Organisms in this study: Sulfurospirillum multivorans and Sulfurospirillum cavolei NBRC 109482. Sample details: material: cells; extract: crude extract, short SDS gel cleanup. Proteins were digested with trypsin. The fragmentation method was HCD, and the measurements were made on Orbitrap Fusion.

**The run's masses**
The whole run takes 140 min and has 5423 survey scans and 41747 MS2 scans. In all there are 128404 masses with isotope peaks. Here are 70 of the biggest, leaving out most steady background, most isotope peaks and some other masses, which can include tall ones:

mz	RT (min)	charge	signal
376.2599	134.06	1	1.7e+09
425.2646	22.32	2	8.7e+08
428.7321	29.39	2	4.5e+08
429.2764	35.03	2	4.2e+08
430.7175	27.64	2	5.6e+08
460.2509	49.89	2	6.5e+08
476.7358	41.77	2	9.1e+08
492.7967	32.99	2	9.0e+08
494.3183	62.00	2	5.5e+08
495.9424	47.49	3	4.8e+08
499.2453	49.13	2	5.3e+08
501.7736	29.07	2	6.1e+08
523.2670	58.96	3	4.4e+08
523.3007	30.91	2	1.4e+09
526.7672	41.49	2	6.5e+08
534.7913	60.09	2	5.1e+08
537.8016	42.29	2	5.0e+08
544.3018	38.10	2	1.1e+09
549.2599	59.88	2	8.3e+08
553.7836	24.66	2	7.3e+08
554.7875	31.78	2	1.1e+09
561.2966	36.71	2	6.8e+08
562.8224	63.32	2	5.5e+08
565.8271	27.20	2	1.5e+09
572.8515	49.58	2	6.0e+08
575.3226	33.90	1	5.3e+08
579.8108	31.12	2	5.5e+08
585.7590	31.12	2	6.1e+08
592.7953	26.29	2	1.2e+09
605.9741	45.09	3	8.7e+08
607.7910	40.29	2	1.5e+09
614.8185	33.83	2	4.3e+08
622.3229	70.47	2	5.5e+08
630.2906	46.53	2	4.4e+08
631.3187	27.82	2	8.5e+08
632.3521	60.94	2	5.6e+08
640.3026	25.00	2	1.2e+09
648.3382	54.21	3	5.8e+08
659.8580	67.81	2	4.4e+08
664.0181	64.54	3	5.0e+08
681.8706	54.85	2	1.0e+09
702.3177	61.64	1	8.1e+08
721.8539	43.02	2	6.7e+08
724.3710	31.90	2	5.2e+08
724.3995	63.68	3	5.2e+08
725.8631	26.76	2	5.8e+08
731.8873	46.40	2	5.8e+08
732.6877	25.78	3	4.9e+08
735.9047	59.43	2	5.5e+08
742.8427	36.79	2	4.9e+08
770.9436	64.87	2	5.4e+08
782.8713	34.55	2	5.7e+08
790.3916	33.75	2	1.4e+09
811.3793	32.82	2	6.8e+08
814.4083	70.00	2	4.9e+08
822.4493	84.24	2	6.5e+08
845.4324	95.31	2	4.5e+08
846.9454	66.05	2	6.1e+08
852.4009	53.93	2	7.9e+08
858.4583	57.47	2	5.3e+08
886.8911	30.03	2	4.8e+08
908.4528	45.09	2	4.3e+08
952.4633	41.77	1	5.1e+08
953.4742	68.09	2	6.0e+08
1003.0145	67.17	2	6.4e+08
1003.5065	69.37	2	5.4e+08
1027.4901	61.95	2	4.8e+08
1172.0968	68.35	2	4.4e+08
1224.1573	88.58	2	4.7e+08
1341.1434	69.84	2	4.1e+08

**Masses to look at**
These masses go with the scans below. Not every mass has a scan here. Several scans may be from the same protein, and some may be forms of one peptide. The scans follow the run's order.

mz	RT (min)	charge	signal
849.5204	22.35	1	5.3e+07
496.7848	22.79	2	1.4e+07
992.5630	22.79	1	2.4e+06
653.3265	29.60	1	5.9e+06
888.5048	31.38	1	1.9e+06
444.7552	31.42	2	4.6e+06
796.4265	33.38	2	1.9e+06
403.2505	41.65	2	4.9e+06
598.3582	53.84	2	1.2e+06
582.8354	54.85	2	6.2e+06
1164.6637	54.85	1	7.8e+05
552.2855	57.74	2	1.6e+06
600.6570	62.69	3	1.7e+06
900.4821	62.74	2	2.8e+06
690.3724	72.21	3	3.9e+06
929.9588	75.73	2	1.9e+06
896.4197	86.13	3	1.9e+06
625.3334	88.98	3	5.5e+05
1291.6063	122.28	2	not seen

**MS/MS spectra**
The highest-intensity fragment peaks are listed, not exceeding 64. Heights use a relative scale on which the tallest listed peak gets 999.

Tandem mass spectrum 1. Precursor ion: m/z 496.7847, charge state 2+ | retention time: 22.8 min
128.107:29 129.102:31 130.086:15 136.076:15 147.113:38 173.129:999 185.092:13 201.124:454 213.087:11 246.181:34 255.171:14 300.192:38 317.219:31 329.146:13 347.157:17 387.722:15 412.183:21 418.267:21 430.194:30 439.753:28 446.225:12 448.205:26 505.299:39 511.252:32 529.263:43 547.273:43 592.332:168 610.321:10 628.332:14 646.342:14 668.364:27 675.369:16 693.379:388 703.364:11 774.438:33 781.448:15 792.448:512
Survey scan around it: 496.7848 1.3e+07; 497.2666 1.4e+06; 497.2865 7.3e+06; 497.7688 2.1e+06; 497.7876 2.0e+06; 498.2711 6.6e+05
Marked peaks:
  173.129 a2
  792.448 y8
  201.124 b2
  693.379 y7
  592.332 y6
  505.299 y5
  147.113 y1
  300.192 b3
  246.181 y2
  774.438 y8-H2O
  317.219 y3
  129.102 y1-H2O
  418.267 y4
  347.157 int(SSTA)
  675.369 y7-H2O
  387.722 y8-H2O++
  130.086 y1-NH3
Top hit: SIVTSSTAVK - firm, 99%
Protein: Transcriptional regulator (SMUL_2273, A0AA86APZ2)

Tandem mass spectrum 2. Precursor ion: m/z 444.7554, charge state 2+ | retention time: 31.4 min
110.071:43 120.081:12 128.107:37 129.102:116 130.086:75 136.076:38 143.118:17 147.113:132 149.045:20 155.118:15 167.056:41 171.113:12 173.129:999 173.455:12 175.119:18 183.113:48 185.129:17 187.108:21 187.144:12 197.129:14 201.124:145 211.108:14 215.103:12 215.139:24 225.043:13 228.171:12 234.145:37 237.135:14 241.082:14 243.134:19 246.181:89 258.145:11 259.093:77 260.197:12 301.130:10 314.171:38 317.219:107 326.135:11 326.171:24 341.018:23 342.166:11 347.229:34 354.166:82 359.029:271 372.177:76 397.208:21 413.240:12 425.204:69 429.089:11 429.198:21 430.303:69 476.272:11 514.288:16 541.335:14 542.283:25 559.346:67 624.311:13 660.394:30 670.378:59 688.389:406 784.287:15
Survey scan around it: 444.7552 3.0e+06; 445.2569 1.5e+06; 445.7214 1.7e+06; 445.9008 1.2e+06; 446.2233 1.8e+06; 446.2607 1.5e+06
Marked peaks:
  173.129 a2
  688.389 y6
  201.124 b2
  147.113 y1
  129.102 y1-H2O
  317.219 y3
  246.181 y2
  354.166 int(IEE-H2O)
  259.093 int(EE)
  372.177 int(IEE)
  130.086 y1-NH3
  430.303 y4
  559.346 y5
  670.378 y6-H2O
  183.113 b2-H2O
  314.171 int(EIA)
  215.139 int(IE-CO)
  243.134 int(IE)
  143.118 int(AV-CO)
  185.129 int(IA)
  241.082 int(EE-H2O)
  541.335 y5-H2O
  228.171 y2-H2O
  171.113 int(AV)
  413.240 int(EIAV)
Top hit: SIEEIAVK - firm, 99%
Protein: Uncharacterized protein (SMUL_2207, A0AA86AMD3)

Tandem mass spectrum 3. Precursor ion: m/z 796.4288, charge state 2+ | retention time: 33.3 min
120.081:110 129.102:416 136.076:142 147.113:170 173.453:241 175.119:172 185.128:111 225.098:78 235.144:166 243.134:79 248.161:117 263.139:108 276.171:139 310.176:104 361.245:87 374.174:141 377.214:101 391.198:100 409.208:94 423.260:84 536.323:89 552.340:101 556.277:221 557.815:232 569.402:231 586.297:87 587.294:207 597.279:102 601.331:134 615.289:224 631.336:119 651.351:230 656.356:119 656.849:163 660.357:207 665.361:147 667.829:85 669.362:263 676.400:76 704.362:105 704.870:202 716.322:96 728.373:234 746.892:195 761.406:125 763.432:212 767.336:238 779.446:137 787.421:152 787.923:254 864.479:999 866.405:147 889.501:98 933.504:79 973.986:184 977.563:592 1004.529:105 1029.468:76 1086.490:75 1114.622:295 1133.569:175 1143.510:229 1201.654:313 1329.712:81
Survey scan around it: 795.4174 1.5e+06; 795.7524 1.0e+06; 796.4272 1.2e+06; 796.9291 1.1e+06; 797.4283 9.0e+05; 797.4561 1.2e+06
Marked peaks:
  864.479 y8
  977.563 y9
  1201.654 y11
  1114.622 y10
  787.923 precursor-H2O++ isotope
  728.373 b6
  557.815 y10++
  615.289 b5
  763.432 y7
  587.294 a5
  746.892 y13++
  175.119 y1
  235.144 a2
  656.849 y12-NH3++
  787.421 precursor-H2O++
  665.361 y12++
  136.076 imm(Y)
  374.174 b3-NH3
  601.331 y11++
  656.356 y12-H2O++
  263.139 b2
  597.279 b5-H2O
  377.214 y3
  391.198 b3
  1329.712 y12
  225.098 int(SH)
  676.400 y6
Top hit: VYQSHITSSVITTR - firm, 99%
Protein: Uncharacterized protein (SMUL_2207, A0AA86AMD3)

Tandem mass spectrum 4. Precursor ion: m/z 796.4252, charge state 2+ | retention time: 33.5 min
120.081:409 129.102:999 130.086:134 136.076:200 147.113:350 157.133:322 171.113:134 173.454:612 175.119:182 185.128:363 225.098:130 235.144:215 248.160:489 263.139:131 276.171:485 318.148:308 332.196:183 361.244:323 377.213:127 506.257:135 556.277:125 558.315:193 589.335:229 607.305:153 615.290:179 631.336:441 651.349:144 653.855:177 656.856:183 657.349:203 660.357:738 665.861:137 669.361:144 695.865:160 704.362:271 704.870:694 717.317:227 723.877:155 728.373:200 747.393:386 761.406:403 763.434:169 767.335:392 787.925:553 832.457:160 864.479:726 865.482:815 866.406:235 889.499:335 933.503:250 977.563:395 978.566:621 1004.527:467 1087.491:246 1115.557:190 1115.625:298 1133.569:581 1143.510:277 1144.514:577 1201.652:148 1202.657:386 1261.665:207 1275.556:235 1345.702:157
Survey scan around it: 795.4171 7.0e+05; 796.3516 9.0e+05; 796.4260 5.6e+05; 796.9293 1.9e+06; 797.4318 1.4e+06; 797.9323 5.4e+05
The same precursor as scan 3 and at about the same time. Shared peaks include scan 3's b5, b6, y1, y3, y7, y8, y9 and y11.
Marked peaks:
  864.479 y8
  276.171 y2
  977.563 y9
  235.144 a2
  136.076 imm(Y)
  728.373 b6
  175.119 y1
  615.290 b5
  763.434 y7
  1201.652 y11
  263.139 b2
  377.213 y3
Top hit: VYQSHITSSVITTR - firm, 99%
Protein: Uncharacterized protein (SMUL_2207, A0AA86AMD3)

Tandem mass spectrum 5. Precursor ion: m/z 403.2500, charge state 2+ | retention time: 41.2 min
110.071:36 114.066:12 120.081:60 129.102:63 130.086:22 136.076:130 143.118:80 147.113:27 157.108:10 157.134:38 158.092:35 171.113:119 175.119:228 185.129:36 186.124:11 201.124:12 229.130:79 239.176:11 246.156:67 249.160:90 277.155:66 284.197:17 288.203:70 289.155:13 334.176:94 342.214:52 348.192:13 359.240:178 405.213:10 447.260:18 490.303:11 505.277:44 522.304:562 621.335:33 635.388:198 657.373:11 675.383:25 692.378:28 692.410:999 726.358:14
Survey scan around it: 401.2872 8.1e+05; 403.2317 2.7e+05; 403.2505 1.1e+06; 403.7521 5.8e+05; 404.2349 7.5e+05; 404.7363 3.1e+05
Marked peaks:
  692.410 y6
  522.304 y4
  175.119 y1
  635.388 y5
  359.240 y3
  136.076 imm(Y)
  171.113 b2
  334.176 int(GIY)
  249.160 int(IY-CO)
  143.118 a2
  229.130 y2-NH3
  246.156 y2
  277.155 int(IY)
  342.214 y3-NH3
  505.277 y4-NH3
  157.134 int(LA-CO)
  185.129 int(LA)
  158.092 y1-NH3
  675.383 y6-NH3
  447.260 b4
  284.197 b3
  348.192 int(YLA)
  157.108 y1-H2O
Top hit: IGIYLAR - firm, 98%
Protein: Chromosomal replication initiator protein DnaA (dnaA, A0AA86DY47)

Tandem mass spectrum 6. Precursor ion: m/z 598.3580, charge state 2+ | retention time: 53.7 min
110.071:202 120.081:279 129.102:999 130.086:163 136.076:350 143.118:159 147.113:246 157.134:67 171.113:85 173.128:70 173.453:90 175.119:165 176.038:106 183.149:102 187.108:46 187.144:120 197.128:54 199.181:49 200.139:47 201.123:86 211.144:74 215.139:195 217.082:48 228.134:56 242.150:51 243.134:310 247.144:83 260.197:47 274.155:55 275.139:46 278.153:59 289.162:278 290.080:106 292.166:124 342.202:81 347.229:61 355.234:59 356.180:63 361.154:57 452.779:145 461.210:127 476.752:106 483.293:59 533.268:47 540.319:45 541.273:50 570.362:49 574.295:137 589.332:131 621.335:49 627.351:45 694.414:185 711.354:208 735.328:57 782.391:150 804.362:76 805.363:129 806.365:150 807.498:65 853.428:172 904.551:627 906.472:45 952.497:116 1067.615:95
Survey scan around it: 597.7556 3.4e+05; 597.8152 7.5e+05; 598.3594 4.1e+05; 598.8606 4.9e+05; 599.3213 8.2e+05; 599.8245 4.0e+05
Marked peaks:
  129.102 y1-H2O
  904.551 y8
  136.076 imm(Y)
  120.081 imm(F)
  147.113 y1
  694.414 y6
  130.086 y1-NH3
  452.779 y8++
  292.166 b2
  1067.615 y9
  807.498 y7
  347.229 y3
  274.155 b2-H2O
  260.197 y2
  275.139 b2-NH3
Top hit: KYPIFSISIK - firm, 99%
Protein: Uncharacterized protein (SMUL_2207, A0AA86AMD3)

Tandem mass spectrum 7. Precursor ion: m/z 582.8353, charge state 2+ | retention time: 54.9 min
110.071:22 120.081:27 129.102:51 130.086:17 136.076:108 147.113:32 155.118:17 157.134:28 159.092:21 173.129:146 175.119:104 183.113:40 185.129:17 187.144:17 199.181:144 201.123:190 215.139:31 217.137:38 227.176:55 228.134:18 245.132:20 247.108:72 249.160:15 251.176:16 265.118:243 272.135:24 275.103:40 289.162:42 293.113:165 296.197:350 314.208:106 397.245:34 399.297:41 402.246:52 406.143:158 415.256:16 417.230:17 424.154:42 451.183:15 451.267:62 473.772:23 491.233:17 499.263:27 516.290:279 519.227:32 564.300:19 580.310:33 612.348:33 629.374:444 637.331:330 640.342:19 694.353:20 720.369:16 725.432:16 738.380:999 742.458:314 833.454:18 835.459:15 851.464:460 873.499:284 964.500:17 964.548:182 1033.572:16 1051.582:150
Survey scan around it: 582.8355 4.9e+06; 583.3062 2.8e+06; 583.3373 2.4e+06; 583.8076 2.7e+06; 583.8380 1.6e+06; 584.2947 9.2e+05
Marked peaks:
  738.380 y6
  851.464 y7
  296.197 b3-H2O
  637.331 y5
  265.118 int(EY-CO)
  201.123 b2
  964.548 y8
  293.113 int(EY)
  1051.582 y9
  173.129 a2
  199.181 int(LI-CO)
  136.076 imm(Y)
  314.208 b3
  175.119 y1
  451.267 y3
  227.176 int(LI)
  275.103 int(EY-H2O)
  183.113 b2-H2O
  580.310 y4
  215.139 int(IT)
  473.772 y8-H2O++
  833.454 y7-H2O
  187.144 int(IT-CO)
  417.230 y7-H2O++
  1033.572 y9-H2O
  720.369 y6-H2O
  415.256 int(SLIT)
  451.183 int(TGEY)
Top hit: LSLITGEYIR - firm, 99%
Protein: Uncharacterized protein (SMUL_2207, A0AA86AMD3)

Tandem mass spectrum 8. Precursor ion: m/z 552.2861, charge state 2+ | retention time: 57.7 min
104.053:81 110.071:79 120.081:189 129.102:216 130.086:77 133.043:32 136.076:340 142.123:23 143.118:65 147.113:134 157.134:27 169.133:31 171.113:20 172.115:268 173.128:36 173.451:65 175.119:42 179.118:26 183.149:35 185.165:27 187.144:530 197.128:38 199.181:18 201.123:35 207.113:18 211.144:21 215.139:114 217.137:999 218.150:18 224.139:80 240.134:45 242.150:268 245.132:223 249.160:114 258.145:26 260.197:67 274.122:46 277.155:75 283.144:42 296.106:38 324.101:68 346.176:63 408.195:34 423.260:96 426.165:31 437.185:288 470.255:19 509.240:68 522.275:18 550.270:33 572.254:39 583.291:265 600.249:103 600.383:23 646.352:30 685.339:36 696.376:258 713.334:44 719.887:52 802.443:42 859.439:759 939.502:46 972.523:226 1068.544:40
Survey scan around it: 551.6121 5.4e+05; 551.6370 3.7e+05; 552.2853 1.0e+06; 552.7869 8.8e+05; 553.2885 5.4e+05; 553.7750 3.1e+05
Marked peaks:
  217.137 a2
  859.439 y6
  136.076 imm(Y)
  437.185 int(YLC(cam))
  583.291 y4
  696.376 y5
  972.523 y7
  245.132 b2
  129.102 y1-H2O
  147.113 y1
  249.160 int(LY-CO)
  600.249 int(YLC(cam)Y)
  423.260 y3
  104.053 imm(M)
  130.086 y1-NH3
  277.155 int(LY)
  324.101 int(C(cam)Y)
  260.197 y2
  274.122 int(LC(cam))
  296.106 int(C(cam)Y-CO)
  408.195 b3
  550.270 int(LYLC(cam))
  133.043 imm(C(cam))
Top hit: MLYLC(cam)YIK - firm, 99%
Protein: Transcriptional regulator (SMUL_2273, A0AA86APZ2)
Likely co-fragmented peptide: TIGSLIEHSDLAQLR [z=3] - y1 175.119, b2 215.139, y5 600.383, y7 802.443, y8 939.502, y9 1068.544

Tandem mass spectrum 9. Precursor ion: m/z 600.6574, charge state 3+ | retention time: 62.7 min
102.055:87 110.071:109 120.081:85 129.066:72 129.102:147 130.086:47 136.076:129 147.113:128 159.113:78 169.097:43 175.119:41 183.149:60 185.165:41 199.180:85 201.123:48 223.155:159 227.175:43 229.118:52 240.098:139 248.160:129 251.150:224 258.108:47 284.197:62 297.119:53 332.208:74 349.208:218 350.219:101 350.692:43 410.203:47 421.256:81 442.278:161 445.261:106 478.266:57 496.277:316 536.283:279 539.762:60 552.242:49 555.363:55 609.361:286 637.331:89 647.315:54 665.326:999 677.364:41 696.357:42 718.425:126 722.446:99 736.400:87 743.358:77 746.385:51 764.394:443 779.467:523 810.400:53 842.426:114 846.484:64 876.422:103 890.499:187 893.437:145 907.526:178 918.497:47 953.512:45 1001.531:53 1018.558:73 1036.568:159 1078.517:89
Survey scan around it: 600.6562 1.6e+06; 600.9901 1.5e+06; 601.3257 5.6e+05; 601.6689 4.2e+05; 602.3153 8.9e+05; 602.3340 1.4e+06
Marked peaks:
  665.326 b6
  779.467 y7
  764.394 b7
  496.277 y4
  609.361 y5
  536.283 b5
  251.150 b2
  349.208 y3
  890.499 y8-NH3
  907.526 y8
  223.155 a2
  1036.568 y9
  129.102 y1-H2O
  893.437 b8
  240.098 int(EQ-H2O)
  248.160 y2
  147.113 y1
  110.071 imm(H)
  445.261 y8-H2O++
  350.219 b3
  722.446 y6
  1078.517 b10
  637.331 a6
  102.055 imm(E)
  736.400 a7
  199.180 int(LL-CO)
  120.081 imm(F)
  421.256 b4
  332.208 b3-H2O
  1018.558 y9-H2O
  284.197 int(IVA)
  539.762 b10++
  478.266 y4-H2O
  647.315 b6-H2O
  229.118 int(EV)
  746.385 b7-H2O
  201.123 int(EV-CO)
  130.086 y1-NH3
  258.108 int(EQ)
  227.175 int(LL)
Top hit: HIVADEVEQGLLFTTK - firm, 99%
Protein: Transcriptional regulator (SMUL_2273, A0AA86APZ2)

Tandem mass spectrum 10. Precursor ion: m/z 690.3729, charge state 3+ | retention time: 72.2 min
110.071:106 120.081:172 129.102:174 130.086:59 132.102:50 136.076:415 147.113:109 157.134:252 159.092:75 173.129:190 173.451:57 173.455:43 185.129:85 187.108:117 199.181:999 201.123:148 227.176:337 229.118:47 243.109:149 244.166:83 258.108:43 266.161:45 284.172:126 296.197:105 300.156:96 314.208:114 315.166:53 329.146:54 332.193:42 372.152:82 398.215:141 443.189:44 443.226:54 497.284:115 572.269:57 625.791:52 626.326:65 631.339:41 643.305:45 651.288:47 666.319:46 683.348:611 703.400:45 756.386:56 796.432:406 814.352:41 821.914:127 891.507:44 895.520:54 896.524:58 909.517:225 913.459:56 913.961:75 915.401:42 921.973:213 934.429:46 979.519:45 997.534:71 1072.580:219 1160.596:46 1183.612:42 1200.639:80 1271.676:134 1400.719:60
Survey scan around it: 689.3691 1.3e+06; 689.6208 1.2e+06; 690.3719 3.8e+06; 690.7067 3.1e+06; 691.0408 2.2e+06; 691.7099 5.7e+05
Marked peaks:
  199.181 a2
  683.348 y6
  136.076 imm(Y)
  796.432 y7
  227.176 b2
  909.517 y8
  1072.580 y9
  921.973 y16++
  173.129 int(IS-CO)
  129.102 y1-H2O
  243.109 int(NQ)
  201.123 int(IS)
  398.215 y3
  1271.676 y11
  821.914 y14++
  284.172 y2
  497.284 y4
  314.208 b3
  147.113 y1
  110.071 imm(H)
  296.197 b3-H2O
  300.156 int(LGE)
  372.152 int(NQE)
  1200.639 y10
  913.961 y16-NH3++ isotope
  997.534 b9
  626.326 y5
  1400.719 y12
  130.086 y1-NH3
  913.459 y16-NH3++
  756.386 y13-NH3++
  329.146 int(QEA)
  443.226 int(SLNQ)
  315.166 int(SLN)
  229.118 int(EV)
  1160.596 b10
  666.319 y6-NH3
  266.161 y2-H2O
  979.519 b9-H2O
  891.507 y8-H2O
  443.189 int(NQEA)
  258.108 int(QE)
  1183.612 y10-NH3
Top hit: IISLNQEAQYLLGEVNHK - good, 85%; else ILSLNQEAQYLLGEVNHK - speculative, 15%
The sequence fits with Ile and with Leu.
Protein: Uncharacterized protein (SMUL_2207, A0AA86AMD3)

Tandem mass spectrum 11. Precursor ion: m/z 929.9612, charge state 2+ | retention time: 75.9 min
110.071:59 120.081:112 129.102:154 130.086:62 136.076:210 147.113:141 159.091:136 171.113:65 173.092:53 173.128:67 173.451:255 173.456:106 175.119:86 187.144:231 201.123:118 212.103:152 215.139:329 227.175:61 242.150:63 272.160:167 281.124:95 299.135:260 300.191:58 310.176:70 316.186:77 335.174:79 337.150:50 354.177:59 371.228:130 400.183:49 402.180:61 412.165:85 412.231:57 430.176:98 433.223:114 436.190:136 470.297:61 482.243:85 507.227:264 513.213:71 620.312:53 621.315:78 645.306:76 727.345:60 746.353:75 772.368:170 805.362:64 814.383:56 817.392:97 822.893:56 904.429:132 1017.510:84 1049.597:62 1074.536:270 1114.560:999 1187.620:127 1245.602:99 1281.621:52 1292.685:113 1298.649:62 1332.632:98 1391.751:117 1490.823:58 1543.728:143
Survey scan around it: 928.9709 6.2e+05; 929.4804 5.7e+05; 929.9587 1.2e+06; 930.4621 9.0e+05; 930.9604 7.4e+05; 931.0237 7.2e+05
Marked peaks:
  1114.560 y10
  215.139 b2
  299.135 int(PNS)
  187.144 a2
  136.076 imm(Y)
  772.368 y14++
  272.160 int(SLA)
  129.102 y1-H2O
  212.103 int(PN)
  1543.728 y14
  147.113 y1
  201.123 int(SL)
  120.081 imm(F)
  1245.602 y11
  1332.632 y12
  430.176 int(PNSM)
  817.392 y7
  281.124 int(PNS-H2O)
  482.243 y4
  1017.510 y9
  335.174 y3
  316.186 b3
  645.306 y5
  746.353 y6
  173.128 int(SL-CO)
  130.086 y1-NH3
  727.345 b7-H2O
  814.383 y15-NH3++
  822.893 y15++
  173.092 int(AT)
  400.183 int(TPNS)
Top hit: TLTPNSMPSLATYFGMK - firm, 99%
Protein: Chromosomal replication initiator protein DnaA (dnaA, A0AA86DY47)

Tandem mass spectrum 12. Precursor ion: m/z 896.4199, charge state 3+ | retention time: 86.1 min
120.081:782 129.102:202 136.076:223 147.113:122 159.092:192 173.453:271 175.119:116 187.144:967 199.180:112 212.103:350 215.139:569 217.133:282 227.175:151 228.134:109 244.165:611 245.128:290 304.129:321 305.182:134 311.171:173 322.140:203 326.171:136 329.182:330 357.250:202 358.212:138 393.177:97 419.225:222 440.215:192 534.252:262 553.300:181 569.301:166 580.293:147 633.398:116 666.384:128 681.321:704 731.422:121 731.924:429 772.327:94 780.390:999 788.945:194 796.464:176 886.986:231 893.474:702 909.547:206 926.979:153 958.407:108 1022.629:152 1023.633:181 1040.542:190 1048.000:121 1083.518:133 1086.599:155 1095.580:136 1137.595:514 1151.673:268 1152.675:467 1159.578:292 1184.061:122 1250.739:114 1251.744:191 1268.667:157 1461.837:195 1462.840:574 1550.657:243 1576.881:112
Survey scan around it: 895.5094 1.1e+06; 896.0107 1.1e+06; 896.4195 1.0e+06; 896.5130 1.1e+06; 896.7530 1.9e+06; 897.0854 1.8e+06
Marked peaks:
  780.390 y7
  120.081 imm(F)
  681.321 y6
  893.474 y8
  1137.595 y10
  304.129 b3-H2O
  534.252 y5
  1550.657 b13
  136.076 imm(Y)
  419.225 y4
  322.140 b3
  129.102 y1-H2O
  159.092 imm(W)
  1040.542 y9
  569.301 y10++
  358.212 int(PFI)
  305.182 y3
  1083.518 y18++
  147.113 y1
  1048.000 y17++
  393.177 b4
Top hit: SSFAEAWIEHDYNPFIVFDNTGK - firm, 99%
Protein: Uncharacterized protein (SMUL_2207, A0AA86AMD3)

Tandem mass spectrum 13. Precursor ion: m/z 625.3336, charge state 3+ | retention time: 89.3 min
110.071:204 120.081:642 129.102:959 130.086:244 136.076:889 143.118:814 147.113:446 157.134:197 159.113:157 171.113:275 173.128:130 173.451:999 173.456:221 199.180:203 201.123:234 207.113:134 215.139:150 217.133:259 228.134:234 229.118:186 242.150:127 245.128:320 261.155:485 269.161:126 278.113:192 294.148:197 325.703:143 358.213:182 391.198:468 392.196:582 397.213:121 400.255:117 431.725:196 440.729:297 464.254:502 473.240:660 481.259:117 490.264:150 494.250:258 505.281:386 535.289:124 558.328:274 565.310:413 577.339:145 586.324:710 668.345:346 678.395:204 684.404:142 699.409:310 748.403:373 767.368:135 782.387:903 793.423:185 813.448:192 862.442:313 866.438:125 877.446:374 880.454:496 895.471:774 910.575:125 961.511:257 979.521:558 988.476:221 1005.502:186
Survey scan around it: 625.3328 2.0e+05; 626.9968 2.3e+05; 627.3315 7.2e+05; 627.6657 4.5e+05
Marked peaks:
  129.102 y1-H2O
  782.387 y6
  136.076 imm(Y)
  895.471 y7
  392.196 y3
  979.521 b9
  880.454 b8
  261.155 y2
  391.198 int(INY)
  147.113 y1
  565.310 b5
  505.281 y4
  668.345 y5
  862.442 b8-H2O
  440.729 b8++
  961.511 b9-H2O
  130.086 y1-NH3
  228.134 int(IN)
  201.123 int(ID-CO)
  678.395 b6
  110.071 imm(H)
  431.725 b8-H2O++
  278.113 int(NY)
  229.118 int(ID)
  793.423 b7
  490.264 b9++
  397.213 b7++
  481.259 b9-H2O++
Top hit: KHDALIDSVINYIMNK - firm, 99%
Protein: Transcriptional regulator (SMUL_2273, A0AA86APZ2)

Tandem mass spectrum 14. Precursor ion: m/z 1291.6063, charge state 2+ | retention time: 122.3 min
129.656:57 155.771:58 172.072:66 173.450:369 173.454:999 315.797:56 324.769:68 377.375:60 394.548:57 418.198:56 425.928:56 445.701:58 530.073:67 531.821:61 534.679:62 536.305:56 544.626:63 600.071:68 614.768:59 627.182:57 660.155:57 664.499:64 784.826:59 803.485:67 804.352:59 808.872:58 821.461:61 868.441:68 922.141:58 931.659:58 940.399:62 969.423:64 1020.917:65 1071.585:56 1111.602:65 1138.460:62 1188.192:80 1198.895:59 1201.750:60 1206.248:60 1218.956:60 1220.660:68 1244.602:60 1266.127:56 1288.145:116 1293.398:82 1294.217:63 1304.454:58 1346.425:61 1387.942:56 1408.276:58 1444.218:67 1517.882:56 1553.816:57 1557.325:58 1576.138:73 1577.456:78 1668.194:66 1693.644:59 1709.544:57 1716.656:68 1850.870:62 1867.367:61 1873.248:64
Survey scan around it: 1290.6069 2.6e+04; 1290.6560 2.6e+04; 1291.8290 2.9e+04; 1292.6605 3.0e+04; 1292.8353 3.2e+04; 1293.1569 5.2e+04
Marked peaks: nothing assigned
Top hit: unidentified

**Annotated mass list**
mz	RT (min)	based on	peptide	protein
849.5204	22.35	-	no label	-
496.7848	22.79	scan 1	SIVTSSTAVK	Transcriptional regulator (A0AA86APZ2)
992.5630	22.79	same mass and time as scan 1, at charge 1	SIVTSSTAVK	Transcriptional regulator (A0AA86APZ2)
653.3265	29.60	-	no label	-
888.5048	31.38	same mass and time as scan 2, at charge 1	SIEEIAVK	Uncharacterized protein (A0AA86AMD3)
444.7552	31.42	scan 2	SIEEIAVK	Uncharacterized protein (A0AA86AMD3)
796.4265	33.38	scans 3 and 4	VYQSHITSSVITTR	Uncharacterized protein (A0AA86AMD3)
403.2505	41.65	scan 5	IGIYLAR	dnaA
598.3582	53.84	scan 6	KYPIFSISIK	Uncharacterized protein (A0AA86AMD3)
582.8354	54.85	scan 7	LSLITGEYIR	Uncharacterized protein (A0AA86AMD3)
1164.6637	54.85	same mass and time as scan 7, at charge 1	LSLITGEYIR	Uncharacterized protein (A0AA86AMD3)
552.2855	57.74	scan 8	MLYLC(cam)YIK	Transcriptional regulator (A0AA86APZ2)
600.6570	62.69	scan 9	HIVADEVEQGLLFTTK	Transcriptional regulator (A0AA86APZ2)
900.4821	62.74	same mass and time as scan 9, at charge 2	HIVADEVEQGLLFTTK	Transcriptional regulator (A0AA86APZ2)
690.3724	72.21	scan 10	IISLNQEAQYLLGEVNHK	Uncharacterized protein (A0AA86AMD3)
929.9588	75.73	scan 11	TLTPNSMPSLATYFGMK	dnaA
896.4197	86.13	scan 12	SSFAEAWIEHDYNPFIVFDNTGK	Uncharacterized protein (A0AA86AMD3)
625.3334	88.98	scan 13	KHDALIDSVINYIMNK	Transcriptional regulator (A0AA86APZ2)
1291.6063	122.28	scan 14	no label	-

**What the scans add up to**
- Scans 1, 8, 9 and 13: 4 peptides of Transcriptional regulator (SMUL_2273, A0AA86APZ2). These scans cover residues 218-227, 247-262, 271-278 and 281-296 of its 301 residues.
- Scans 2, 3, 4, 6, 7, 10 and 12: 6 peptides of Uncharacterized protein (SMUL_2207, A0AA86AMD3). These scans cover residues 2-42, 153-176, 181-190 and 201-208 of its 228 residues.
- Scans 5 and 11: 2 peptides of Chromosomal replication initiator protein DnaA (dnaA, A0AA86DY47). These scans cover residues 380-403 of its 441 residues.